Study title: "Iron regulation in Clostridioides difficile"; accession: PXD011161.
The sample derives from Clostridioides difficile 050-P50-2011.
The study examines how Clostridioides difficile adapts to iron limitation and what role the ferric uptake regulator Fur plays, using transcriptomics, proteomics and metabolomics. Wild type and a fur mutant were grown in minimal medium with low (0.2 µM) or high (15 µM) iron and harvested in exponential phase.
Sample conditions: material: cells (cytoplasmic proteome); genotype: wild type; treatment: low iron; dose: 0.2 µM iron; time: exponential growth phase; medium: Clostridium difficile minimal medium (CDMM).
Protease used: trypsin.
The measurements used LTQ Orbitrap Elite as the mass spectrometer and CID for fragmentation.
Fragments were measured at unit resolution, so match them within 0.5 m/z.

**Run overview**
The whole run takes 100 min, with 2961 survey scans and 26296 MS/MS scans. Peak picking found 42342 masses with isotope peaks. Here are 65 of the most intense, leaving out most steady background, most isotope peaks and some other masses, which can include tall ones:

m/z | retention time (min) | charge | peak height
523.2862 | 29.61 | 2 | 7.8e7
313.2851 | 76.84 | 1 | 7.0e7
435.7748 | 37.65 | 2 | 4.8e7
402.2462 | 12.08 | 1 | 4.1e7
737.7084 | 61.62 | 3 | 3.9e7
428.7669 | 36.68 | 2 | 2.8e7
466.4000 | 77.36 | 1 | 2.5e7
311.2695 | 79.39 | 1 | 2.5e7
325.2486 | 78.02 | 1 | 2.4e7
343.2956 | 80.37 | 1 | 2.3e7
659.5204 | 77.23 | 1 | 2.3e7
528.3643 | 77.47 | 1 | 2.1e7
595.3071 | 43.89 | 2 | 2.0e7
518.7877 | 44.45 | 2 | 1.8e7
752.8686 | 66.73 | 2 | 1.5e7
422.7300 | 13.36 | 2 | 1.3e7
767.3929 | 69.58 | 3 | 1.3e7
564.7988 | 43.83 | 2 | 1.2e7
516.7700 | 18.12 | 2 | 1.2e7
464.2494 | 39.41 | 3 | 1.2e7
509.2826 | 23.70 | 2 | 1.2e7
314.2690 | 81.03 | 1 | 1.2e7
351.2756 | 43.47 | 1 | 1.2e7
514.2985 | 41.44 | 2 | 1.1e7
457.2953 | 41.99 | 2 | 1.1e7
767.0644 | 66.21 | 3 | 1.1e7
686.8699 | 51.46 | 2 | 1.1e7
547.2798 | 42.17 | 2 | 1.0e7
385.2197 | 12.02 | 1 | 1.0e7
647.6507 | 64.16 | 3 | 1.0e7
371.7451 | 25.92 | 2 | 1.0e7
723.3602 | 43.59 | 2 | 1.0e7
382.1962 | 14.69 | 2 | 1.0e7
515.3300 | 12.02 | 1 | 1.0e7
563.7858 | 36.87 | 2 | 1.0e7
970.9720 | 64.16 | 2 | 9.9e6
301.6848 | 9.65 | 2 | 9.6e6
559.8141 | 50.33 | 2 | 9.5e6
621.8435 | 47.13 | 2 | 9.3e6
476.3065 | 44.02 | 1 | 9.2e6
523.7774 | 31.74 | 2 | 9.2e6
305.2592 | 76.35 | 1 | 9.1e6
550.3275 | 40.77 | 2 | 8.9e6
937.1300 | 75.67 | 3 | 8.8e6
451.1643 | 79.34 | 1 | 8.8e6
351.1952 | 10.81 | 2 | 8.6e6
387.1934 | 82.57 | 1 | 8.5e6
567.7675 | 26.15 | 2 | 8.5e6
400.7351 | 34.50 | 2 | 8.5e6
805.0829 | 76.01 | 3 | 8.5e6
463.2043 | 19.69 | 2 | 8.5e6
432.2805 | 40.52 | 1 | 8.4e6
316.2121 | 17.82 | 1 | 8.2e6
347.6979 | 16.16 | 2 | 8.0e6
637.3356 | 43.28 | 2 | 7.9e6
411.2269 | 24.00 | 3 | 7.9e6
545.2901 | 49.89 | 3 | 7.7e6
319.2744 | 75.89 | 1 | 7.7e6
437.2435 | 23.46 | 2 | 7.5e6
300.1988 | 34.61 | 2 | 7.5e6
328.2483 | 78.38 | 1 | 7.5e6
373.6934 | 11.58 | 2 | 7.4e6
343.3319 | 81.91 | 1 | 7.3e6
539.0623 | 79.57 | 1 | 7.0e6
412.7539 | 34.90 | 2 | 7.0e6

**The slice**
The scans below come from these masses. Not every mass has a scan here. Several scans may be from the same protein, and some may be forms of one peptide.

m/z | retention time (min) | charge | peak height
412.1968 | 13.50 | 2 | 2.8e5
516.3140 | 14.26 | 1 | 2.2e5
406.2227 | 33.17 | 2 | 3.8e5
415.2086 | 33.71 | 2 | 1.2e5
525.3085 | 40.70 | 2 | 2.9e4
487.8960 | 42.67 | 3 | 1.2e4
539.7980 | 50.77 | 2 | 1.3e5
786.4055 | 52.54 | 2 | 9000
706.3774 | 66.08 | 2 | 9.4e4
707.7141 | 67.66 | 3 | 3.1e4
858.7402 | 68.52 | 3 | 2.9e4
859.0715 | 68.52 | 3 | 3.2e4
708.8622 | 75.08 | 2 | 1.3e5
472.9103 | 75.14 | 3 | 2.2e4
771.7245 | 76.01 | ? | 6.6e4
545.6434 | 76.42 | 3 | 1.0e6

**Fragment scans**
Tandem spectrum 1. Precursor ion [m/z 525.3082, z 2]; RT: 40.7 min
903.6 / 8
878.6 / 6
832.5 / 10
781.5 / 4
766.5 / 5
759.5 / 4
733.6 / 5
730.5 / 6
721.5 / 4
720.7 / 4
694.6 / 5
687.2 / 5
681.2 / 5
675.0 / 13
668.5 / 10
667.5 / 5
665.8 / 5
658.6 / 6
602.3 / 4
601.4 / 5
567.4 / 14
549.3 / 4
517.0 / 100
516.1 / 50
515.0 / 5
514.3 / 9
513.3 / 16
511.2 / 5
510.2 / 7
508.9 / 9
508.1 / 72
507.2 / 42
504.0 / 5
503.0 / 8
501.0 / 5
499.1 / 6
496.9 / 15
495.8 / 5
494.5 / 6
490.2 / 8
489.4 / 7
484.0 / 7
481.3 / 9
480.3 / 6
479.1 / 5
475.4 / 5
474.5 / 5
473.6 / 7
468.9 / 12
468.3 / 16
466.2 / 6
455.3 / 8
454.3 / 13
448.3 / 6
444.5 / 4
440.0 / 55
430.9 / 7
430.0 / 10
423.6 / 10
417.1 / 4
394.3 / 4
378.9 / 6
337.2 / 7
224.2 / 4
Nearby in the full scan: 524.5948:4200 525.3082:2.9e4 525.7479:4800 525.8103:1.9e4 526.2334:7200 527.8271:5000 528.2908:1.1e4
Marked peaks: 454.3 y4, 567.4 y5 +L, 668.5 y6 +T, 781.5 y7 +L, 878.6 y8 +P, 440.0 y8^2, 468.3 y9^2 +G, 766.5 b8, 903.6 b9 +H, 466.2 b5-17, 516.1 parent-18^2
Best candidate: NGPLTLGLHK
Assignment confidence: 0.99
Runners-up: -
Source protein: tRNA (Uracil-5-)-methyltransferase (rlmCD_1, A0A381I5P1)

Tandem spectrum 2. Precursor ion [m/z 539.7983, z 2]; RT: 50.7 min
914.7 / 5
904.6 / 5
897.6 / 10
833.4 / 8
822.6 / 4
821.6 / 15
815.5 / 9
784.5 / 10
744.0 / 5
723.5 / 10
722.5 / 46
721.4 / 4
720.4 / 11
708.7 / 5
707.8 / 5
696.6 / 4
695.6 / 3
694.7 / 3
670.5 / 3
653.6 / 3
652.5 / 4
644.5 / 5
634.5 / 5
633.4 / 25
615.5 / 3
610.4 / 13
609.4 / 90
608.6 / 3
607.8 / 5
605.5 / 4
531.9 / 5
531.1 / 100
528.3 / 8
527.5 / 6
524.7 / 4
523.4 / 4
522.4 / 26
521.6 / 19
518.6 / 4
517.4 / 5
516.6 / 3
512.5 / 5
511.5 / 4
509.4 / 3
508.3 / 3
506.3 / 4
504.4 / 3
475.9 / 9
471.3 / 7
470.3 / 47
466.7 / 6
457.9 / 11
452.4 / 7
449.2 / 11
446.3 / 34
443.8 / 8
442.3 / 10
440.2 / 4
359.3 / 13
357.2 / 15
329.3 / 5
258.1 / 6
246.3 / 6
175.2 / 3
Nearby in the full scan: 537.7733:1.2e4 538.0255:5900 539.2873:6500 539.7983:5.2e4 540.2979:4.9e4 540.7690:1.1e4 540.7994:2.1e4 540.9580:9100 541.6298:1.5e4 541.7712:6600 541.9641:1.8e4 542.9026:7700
Marked peaks: 175.2 y1 +R, 246.3 y2 +A, 359.3 y3 +I, 446.3 y4 +S, 609.4 y5 +Y, 722.5 y6 +L, 821.6 y7 +V, 475.9 y8^2 +E, 258.1 b3 +GAE, 357.2 b4 +V, 470.3 b5 +L, 633.4 b6 +Y, 720.4 b7 +S, 833.4 b8 +I, 904.6 b9 +A, 815.5 b8-18, 442.3 a5, 531.1 parent-18^2, 471.3 b5+i, 610.4 y5+i, 634.5 b6+i, 721.4 b7+i, 723.5 y6+i, 822.6 y7+i
Best candidate: GAEVLYSIAR
Assignment confidence: 0.99
Runners-up: -
Source protein: tRNA (Uracil-5-)-methyltransferase (rlmCD_1, A0A381I5P1)

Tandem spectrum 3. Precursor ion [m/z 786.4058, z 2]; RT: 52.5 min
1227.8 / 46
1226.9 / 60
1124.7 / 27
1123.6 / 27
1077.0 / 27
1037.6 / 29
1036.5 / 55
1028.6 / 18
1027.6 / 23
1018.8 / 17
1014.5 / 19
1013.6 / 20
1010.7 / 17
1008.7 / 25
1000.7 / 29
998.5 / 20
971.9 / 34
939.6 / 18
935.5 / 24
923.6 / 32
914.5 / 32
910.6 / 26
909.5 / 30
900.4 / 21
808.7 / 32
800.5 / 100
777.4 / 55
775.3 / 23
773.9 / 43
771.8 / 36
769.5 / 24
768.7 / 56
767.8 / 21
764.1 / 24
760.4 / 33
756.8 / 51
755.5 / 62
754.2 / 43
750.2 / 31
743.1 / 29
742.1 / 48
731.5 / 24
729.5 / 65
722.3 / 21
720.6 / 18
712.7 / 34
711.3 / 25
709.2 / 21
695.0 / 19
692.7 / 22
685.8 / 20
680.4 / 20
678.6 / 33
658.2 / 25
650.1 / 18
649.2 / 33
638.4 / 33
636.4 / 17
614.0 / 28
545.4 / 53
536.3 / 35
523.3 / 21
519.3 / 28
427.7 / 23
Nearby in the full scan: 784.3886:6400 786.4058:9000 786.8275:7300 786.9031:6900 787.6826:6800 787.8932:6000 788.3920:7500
Marked peaks: 545.4 y5, 729.5 y7 +AL, 800.5 y8 +A, 1000.7 y10 +SL, 1226.9 y12 +PE, 614.0 y12^2, 914.5 b10, 1027.6 b11 +L, 1123.6 b12-18, 1124.7 b12-17, 777.4 parent-18^2, 1028.6 b11+i, 1227.8 y12+i
Best candidate: SGNSPESLAALNLGNK
Assignment confidence: 0.90
Runners-up: -
Source protein: SIS domain-containing protein (KRM00_000833, A0AAN5VJD5)

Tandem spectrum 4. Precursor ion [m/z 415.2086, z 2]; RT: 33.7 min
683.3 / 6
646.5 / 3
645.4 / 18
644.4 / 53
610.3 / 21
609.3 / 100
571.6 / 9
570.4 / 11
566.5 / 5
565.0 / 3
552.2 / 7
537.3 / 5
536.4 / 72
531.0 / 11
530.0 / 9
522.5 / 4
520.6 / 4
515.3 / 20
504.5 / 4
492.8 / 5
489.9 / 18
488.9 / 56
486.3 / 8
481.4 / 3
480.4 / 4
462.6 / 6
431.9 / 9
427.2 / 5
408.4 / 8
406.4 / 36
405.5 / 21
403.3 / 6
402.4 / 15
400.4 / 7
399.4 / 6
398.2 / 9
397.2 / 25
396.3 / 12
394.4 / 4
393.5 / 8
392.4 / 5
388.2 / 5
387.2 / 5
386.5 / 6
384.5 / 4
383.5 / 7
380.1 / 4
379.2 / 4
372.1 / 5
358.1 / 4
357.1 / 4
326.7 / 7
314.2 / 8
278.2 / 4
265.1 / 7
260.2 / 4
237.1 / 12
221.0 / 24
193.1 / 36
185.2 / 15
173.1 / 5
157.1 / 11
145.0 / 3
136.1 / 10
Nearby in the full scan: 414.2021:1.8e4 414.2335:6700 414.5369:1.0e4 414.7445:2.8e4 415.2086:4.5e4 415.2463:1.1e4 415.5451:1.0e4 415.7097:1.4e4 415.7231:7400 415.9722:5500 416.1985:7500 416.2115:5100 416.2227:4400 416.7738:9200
Marked peaks: 609.3 y5, 221.0 b2 +GY, 278.2 b3 +G, 683.3 b6 +YEI, 193.1 a2, 406.4 parent-18^2, 136.1 immonium Y, 610.3 y5+i
Best candidate: GYGYEIK
Assignment confidence: 0.95
Runners-up: -
Source protein: tRNA (Uracil-5-)-methyltransferase (rlmCD_1, A0A381I5P1)

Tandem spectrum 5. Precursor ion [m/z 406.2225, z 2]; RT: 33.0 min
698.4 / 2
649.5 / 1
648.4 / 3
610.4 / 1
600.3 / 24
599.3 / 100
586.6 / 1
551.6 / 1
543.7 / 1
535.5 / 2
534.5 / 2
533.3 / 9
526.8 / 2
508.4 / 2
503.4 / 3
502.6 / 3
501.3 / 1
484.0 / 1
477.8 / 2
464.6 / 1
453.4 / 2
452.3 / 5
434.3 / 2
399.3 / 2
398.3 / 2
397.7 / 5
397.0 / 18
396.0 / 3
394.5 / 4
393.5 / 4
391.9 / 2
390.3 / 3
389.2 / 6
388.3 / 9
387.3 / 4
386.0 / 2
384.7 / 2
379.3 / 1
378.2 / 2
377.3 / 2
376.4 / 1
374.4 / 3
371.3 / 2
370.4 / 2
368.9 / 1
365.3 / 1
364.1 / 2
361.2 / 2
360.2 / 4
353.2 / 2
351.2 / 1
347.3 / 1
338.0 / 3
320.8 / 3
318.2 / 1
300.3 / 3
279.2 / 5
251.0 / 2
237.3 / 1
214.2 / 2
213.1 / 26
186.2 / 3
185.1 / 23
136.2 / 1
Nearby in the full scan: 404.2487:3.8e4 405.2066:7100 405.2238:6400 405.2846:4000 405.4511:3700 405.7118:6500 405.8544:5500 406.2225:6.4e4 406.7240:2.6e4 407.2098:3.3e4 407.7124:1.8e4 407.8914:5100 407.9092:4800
Marked peaks: 452.3 y4, 599.3 y5 +F, 300.3 y5^2, 698.4 y6 +V, 213.1 b2 +LV, 360.2 b3 +F, 434.3 y4-18, 185.1 a2, 397.0 parent-18^2, 600.3 y5+i
Best candidate: LVFSAM[Oxidation]K
Assignment confidence: 0.90
Runners-up: -
Source protein: Band 7 domain-containing protein (BN1095_630004, A0A069AU23)

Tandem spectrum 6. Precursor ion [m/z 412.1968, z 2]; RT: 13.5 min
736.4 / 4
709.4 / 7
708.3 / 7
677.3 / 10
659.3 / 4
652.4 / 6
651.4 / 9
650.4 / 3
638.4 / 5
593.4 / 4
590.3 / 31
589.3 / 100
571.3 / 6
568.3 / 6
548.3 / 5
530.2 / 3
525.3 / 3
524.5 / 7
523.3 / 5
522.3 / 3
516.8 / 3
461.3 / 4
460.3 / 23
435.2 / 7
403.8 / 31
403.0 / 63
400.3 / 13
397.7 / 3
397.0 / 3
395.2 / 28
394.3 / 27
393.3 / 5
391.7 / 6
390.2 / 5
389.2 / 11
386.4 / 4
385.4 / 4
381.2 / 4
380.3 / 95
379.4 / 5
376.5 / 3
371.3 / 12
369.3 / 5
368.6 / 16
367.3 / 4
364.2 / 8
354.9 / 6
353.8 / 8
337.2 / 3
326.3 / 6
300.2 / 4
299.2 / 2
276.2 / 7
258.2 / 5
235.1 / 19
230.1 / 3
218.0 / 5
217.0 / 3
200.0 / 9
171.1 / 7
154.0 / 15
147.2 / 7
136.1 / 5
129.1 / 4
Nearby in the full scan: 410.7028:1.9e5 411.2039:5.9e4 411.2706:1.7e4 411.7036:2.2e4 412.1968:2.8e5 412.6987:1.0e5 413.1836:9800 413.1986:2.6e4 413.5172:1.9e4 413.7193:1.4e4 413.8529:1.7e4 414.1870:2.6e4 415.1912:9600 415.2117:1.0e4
Marked peaks: 147.2 y1 +K, 276.2 y2 +E, 389.2 y3 +L, 460.3 y4 +A, 589.3 y5 +E, 736.4 y6 +M[Oxidation], 368.6 y6^2, 235.1 b2 +SM[Oxidation], 364.2 b3 +E, 435.2 b4 +A, 548.3 b5 +L, 677.3 b6 +E, 129.1 y1-18, 258.2 y2-18, 371.3 y3-18, 571.3 y5-18, 217.0 b2-18, 530.2 b5-18, 659.3 b6-18, 403.0 parent-18^2, 461.3 y4+i, 590.3 y5+i
Best candidate: SM[Oxidation]EALEK
Assignment confidence: 0.99
Runners-up: -
Source protein: Band 7 domain-containing protein (BN1095_630004, A0A069AU23)

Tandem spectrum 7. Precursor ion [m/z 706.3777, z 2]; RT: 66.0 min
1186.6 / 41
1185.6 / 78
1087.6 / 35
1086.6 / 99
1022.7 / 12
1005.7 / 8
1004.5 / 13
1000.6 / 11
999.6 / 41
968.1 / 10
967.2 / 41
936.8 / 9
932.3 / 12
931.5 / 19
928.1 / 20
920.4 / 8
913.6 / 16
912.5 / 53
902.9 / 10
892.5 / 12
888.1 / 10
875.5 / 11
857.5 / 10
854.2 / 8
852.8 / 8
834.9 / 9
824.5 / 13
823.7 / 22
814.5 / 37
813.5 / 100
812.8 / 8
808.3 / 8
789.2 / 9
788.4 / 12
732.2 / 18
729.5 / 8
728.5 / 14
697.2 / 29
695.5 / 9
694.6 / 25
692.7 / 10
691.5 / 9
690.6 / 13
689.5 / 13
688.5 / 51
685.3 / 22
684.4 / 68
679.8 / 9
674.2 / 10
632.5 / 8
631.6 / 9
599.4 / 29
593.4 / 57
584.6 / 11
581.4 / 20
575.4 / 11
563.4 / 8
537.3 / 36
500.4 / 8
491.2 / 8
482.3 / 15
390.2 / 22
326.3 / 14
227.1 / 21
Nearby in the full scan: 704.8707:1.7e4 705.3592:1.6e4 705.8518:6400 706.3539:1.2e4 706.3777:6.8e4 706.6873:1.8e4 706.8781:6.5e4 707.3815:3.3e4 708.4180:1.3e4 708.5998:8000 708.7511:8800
Marked peaks: 390.2 y3 +NEK, 537.3 y4 +F, 684.4 y5 +F, 813.5 y6 +E, 912.5 y7 +V, 999.6 y8 +S, 1086.6 y9 +S, 1185.6 y10 +V, 593.4 y10^2, 227.1 b2 +IL, 326.3 b3 +V, 500.4 b5 +SS, 599.4 b6 +V, 728.5 b7 +E, 875.5 b8 +F, 1022.7 b9 +F, 491.2 y8-18^2, 482.3 b5-18, 581.4 b6-18, 857.5 b8-18, 1004.5 b9-18, 685.3 y5+i, 729.5 b7+i, 814.5 y6+i, 913.6 y7+i, 1000.6 y8+i, 1005.7 b9-18+i, 1087.6 y9+i, 1186.6 y10+i
Best candidate: ILVSSVEFFNEK
Assignment confidence: 0.99
Runners-up: -
Source protein: tRNA (Uracil-5-)-methyltransferase (rlmCD_1, A0A381I5P1)

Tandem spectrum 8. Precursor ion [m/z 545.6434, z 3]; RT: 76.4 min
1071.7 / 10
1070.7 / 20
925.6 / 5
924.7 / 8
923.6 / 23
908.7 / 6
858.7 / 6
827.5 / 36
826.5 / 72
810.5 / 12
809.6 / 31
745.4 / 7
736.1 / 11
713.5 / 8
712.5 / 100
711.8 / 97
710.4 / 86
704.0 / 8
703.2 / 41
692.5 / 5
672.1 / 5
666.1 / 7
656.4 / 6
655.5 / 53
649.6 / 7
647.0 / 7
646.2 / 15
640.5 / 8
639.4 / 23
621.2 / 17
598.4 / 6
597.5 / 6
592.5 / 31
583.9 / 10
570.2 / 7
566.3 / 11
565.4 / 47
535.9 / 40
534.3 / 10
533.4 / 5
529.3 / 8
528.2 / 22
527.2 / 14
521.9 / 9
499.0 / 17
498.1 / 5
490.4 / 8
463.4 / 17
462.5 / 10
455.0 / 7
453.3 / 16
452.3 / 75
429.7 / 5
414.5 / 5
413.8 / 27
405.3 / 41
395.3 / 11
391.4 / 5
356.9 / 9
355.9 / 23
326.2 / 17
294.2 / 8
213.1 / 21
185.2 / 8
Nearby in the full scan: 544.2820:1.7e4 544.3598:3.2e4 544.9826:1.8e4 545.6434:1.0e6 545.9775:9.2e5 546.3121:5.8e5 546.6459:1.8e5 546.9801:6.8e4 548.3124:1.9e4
Marked peaks: 294.2 y2 +FK, 395.3 y3 +T, 452.3 y4 +G, 565.4 y5 +L, 712.5 y6 +F, 826.5 y7 +N, 413.8 y7^2, 463.4 y8^2 +V, 499.0 y9^2 +A, 655.5 y12^2 +PSE, 711.8 y13^2 +L, 213.1 b2 +LV, 326.2 b3 +L, 639.4 b6 +PSE, 710.4 b7 +A, 355.9 b7^2, 809.6 b8 +V, 923.6 b9 +N, 462.5 b9^2, 1070.7 b10 +F, 535.9 b10^2, 592.5 b11^2 +L, 692.5 b7-18, 736.1 b14-18^2, 185.2 a2, 405.3 b8^2 or b4-18, 453.3 y4+i, 566.3 y5+i, 640.5 b6+i, 713.5 y6+i, 810.5 b8+i, 827.5 y7+i, 924.7 b9+i, 1071.7 b10+i
Best candidate: LVLPSEAVNFLGTFK
Assignment confidence: 0.99
Runners-up: -
Source protein: Band 7 domain-containing protein (BN1095_630004, A0A069AU23)

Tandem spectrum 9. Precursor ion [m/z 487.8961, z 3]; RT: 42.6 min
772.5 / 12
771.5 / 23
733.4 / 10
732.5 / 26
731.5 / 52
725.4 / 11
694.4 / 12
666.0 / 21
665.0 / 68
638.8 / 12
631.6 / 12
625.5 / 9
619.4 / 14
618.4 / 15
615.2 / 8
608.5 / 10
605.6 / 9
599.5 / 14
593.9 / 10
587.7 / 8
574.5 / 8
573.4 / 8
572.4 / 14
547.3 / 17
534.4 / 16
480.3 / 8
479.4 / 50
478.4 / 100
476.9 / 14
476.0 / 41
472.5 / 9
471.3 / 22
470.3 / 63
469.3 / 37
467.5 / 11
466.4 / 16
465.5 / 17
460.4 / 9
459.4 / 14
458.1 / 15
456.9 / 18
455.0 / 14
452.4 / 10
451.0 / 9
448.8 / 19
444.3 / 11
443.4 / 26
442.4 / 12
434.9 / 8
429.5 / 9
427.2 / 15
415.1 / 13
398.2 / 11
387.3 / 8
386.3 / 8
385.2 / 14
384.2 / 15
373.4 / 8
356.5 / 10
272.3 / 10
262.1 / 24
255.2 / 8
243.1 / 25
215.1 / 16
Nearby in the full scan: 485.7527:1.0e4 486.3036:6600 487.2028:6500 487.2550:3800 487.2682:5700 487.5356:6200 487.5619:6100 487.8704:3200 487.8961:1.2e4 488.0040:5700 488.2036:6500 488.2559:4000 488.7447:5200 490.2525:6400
Marked peaks: 547.3 y5, 694.4 y6 +F, 398.2 y7^2 +T, 243.1 b2 +NK, 384.2 b6^2, 215.1 a2
Best candidate: NKMEYTFGDEVK at M+1
Assignment confidence: 0.95
Runners-up: -
Source protein: tRNA (Uracil-5-)-methyltransferase (rlmCD_1, A0A381I5P1)

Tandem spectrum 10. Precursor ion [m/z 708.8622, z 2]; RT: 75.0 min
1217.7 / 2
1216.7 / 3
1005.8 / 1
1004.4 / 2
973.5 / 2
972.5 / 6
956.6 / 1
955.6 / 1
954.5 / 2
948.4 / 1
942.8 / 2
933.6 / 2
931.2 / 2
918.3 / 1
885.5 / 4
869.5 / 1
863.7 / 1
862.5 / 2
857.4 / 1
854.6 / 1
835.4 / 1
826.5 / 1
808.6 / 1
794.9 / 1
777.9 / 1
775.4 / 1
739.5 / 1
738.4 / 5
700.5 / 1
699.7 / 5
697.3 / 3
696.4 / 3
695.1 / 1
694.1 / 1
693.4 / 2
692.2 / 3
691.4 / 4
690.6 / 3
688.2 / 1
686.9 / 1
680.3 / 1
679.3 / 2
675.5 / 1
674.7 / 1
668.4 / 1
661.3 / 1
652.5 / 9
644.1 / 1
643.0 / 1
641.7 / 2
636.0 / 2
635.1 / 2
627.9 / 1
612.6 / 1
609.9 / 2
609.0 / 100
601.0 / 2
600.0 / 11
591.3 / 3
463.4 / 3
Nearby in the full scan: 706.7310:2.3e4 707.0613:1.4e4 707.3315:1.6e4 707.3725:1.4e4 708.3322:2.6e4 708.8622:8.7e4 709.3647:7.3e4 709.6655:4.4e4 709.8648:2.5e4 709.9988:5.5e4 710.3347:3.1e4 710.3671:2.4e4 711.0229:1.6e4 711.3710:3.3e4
Marked peaks: 463.4 y4, 591.3 y5 +Q, 738.4 y6 +F, 885.5 y7 +F, 972.5 y8 +S, 1216.7 y10 +PF, 609.0 y10^2, 652.5 y11^2 +S, 679.3 b6, 600.0 y10-18^2, 739.5 y6+i, 973.5 y8+i, 1217.7 y10+i
Best candidate: ISPFSFFQTNTK
Assignment confidence: 0.99
Runners-up: -
Source protein: tRNA (Uracil-5-)-methyltransferase (rlmCD_1, A0A381I5P1)

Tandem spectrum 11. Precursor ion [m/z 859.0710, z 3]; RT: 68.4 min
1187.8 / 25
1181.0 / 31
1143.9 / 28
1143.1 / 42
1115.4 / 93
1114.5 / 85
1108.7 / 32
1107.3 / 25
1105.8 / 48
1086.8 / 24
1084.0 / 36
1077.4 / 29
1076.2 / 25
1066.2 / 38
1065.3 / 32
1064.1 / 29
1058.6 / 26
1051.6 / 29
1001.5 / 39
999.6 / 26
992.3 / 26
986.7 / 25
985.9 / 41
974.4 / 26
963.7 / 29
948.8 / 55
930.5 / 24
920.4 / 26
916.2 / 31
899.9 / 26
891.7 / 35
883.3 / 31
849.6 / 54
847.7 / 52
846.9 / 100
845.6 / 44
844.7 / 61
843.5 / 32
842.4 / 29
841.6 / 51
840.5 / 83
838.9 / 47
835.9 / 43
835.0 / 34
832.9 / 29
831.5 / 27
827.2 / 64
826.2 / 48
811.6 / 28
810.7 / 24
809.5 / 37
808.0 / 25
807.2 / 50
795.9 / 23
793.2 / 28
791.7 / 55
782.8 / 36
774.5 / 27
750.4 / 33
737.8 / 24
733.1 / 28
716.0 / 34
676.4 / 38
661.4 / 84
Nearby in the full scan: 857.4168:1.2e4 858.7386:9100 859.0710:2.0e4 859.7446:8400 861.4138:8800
Marked peaks: 661.4 y6, 774.5 y7 +L, 985.9 y18^2, 1181.0 y21^2 +IEF, 676.4 b11^2, 807.2 b14^2 +FGG, 1065.3 b19^2, 1114.5 b20^2 +V, 1143.1 b21^2 +G, 1058.6 b9-17 or y11-18
Best candidate: DVIEFEVDKM[Oxidation]EFGGTSLSQVGDR at M+1
Assignment confidence: 0.99
Runners-up: -
Source protein: tRNA (Uracil-5-)-methyltransferase (rlmCD_1, A0A381I5P1)

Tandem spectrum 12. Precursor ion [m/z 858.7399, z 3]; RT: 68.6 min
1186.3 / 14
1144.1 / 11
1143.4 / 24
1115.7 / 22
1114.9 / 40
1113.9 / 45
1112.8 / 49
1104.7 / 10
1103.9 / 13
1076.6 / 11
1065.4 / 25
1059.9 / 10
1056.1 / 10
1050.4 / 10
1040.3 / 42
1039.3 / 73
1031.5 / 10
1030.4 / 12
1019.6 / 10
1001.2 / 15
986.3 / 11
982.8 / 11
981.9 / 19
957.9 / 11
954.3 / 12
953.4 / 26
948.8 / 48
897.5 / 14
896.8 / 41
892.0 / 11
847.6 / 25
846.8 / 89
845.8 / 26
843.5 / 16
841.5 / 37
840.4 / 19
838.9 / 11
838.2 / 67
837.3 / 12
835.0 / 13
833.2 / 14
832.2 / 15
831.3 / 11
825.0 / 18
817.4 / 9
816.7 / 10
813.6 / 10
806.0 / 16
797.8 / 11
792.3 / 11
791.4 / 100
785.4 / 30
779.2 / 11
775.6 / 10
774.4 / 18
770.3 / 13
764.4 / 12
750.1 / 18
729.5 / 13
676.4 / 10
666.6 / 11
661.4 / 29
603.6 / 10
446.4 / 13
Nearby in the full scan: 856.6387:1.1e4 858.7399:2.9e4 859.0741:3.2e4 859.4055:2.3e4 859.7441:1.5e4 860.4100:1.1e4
Marked peaks: 446.4 y4, 661.4 y6 +SQ, 774.4 y7 +L, 1019.6 y10 +GTS, 1076.6 y11 +G, 676.4 b11^2, 1001.2 b18^2, 775.6 y7+i
Best candidate: DVIEFEVDKM[Oxidation]EFGGTSLSQVGDR
Assignment confidence: 0.99
Runners-up: -
Source protein: tRNA (Uracil-5-)-methyltransferase (rlmCD_1, A0A381I5P1)

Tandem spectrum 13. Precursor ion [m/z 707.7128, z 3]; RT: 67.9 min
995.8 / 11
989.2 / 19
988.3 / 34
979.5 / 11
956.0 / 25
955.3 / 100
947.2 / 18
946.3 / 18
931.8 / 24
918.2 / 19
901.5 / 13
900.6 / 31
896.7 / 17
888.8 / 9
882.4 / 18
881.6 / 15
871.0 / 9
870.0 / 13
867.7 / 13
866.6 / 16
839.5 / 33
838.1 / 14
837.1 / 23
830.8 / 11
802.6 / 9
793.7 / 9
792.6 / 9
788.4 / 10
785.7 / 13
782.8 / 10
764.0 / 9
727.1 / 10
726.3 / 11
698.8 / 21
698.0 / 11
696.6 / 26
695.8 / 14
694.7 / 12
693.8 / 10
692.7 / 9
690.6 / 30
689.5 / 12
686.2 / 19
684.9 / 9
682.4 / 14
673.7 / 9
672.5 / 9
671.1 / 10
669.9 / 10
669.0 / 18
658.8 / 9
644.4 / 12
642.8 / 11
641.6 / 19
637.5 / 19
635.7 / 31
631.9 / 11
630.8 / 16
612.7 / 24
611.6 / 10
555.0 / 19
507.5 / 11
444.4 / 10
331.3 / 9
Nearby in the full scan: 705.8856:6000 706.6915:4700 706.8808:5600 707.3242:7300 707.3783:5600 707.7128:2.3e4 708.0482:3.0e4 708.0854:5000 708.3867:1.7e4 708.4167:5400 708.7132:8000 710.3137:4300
Marked peaks: 331.3 y3 +ALK, 444.4 y4 +L, 785.7 y7 +NNI, 900.6 y8 +D, 507.5 y9^2 +I, 802.6 y14^2, 881.6 y16^2 +SA, 955.3 y17^2 +F, 555.0 b10^2, 611.6 b11^2 +I, 669.0 b12^2 +D, 782.8 b14^2 +NN, 839.5 b15^2 +I, 988.3 b18^2 +LAL, 901.5 y8+i
Best candidate: LVFSAM[Oxidation]KEADIDNNILALK
Assignment confidence: 0.99
Runners-up: -
Source protein: Band 7 domain-containing protein (BN1095_630004, A0A069AU23)

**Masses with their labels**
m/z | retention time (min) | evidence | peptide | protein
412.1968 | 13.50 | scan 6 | SM[Oxidation]EALEK | Band 7 domain-containing protein (A0A069AU23)
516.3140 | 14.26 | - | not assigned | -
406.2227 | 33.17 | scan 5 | LVFSAM[Oxidation]K | Band 7 domain-containing protein (A0A069AU23)
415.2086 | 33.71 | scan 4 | GYGYEIK | tRNA (Uracil-5-)-methyltransferase (A0A381I5P1)
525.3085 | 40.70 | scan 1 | NGPLTLGLHK | tRNA (Uracil-5-)-methyltransferase (A0A381I5P1)
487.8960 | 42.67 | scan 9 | NKMEYTFGDEVK at M+1 | tRNA (Uracil-5-)-methyltransferase (A0A381I5P1)
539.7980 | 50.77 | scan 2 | GAEVLYSIAR | tRNA (Uracil-5-)-methyltransferase (A0A381I5P1)
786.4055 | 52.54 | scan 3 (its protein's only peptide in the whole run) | SGNSPESLAALNLGNK | SIS domain-containing protein (A0AAN5VJD5) (rests on one peptide)
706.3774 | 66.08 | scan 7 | ILVSSVEFFNEK | tRNA (Uracil-5-)-methyltransferase (A0A381I5P1)
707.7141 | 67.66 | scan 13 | LVFSAM[Oxidation]KEADIDNNILALK | Band 7 domain-containing protein (A0A069AU23)
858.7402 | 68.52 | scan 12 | DVIEFEVDKM[Oxidation]EFGGTSLSQVGDR | tRNA (Uracil-5-)-methyltransferase (A0A381I5P1)
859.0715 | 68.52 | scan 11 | DVIEFEVDKM[Oxidation]EFGGTSLSQVGDR at M+1 | tRNA (Uracil-5-)-methyltransferase (A0A381I5P1)
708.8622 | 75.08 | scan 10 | ISPFSFFQTNTK | tRNA (Uracil-5-)-methyltransferase (A0A381I5P1)
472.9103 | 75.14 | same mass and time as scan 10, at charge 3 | ISPFSFFQTNTK | tRNA (Uracil-5-)-methyltransferase (A0A381I5P1)
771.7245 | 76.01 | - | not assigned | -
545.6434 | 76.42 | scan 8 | LVLPSEAVNFLGTFK | Band 7 domain-containing protein (A0A069AU23)

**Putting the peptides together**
- Scans 1, 2, 4, 7, 9, 10, 11 and 12: 7 peptides of tRNA (Uracil-5-)-methyltransferase (rlmCD_1, A0A381I5P1). These scans cover residues 5-27, 126-147, 170-181, 279-300 and 422-428 of its 453 residues.
- Scans 5, 6, 8 and 13: 4 peptides of Band 7 domain-containing protein (BN1095_630004, A0A069AU23). These scans cover residues 271-296 and 305-319 of its 347 residues.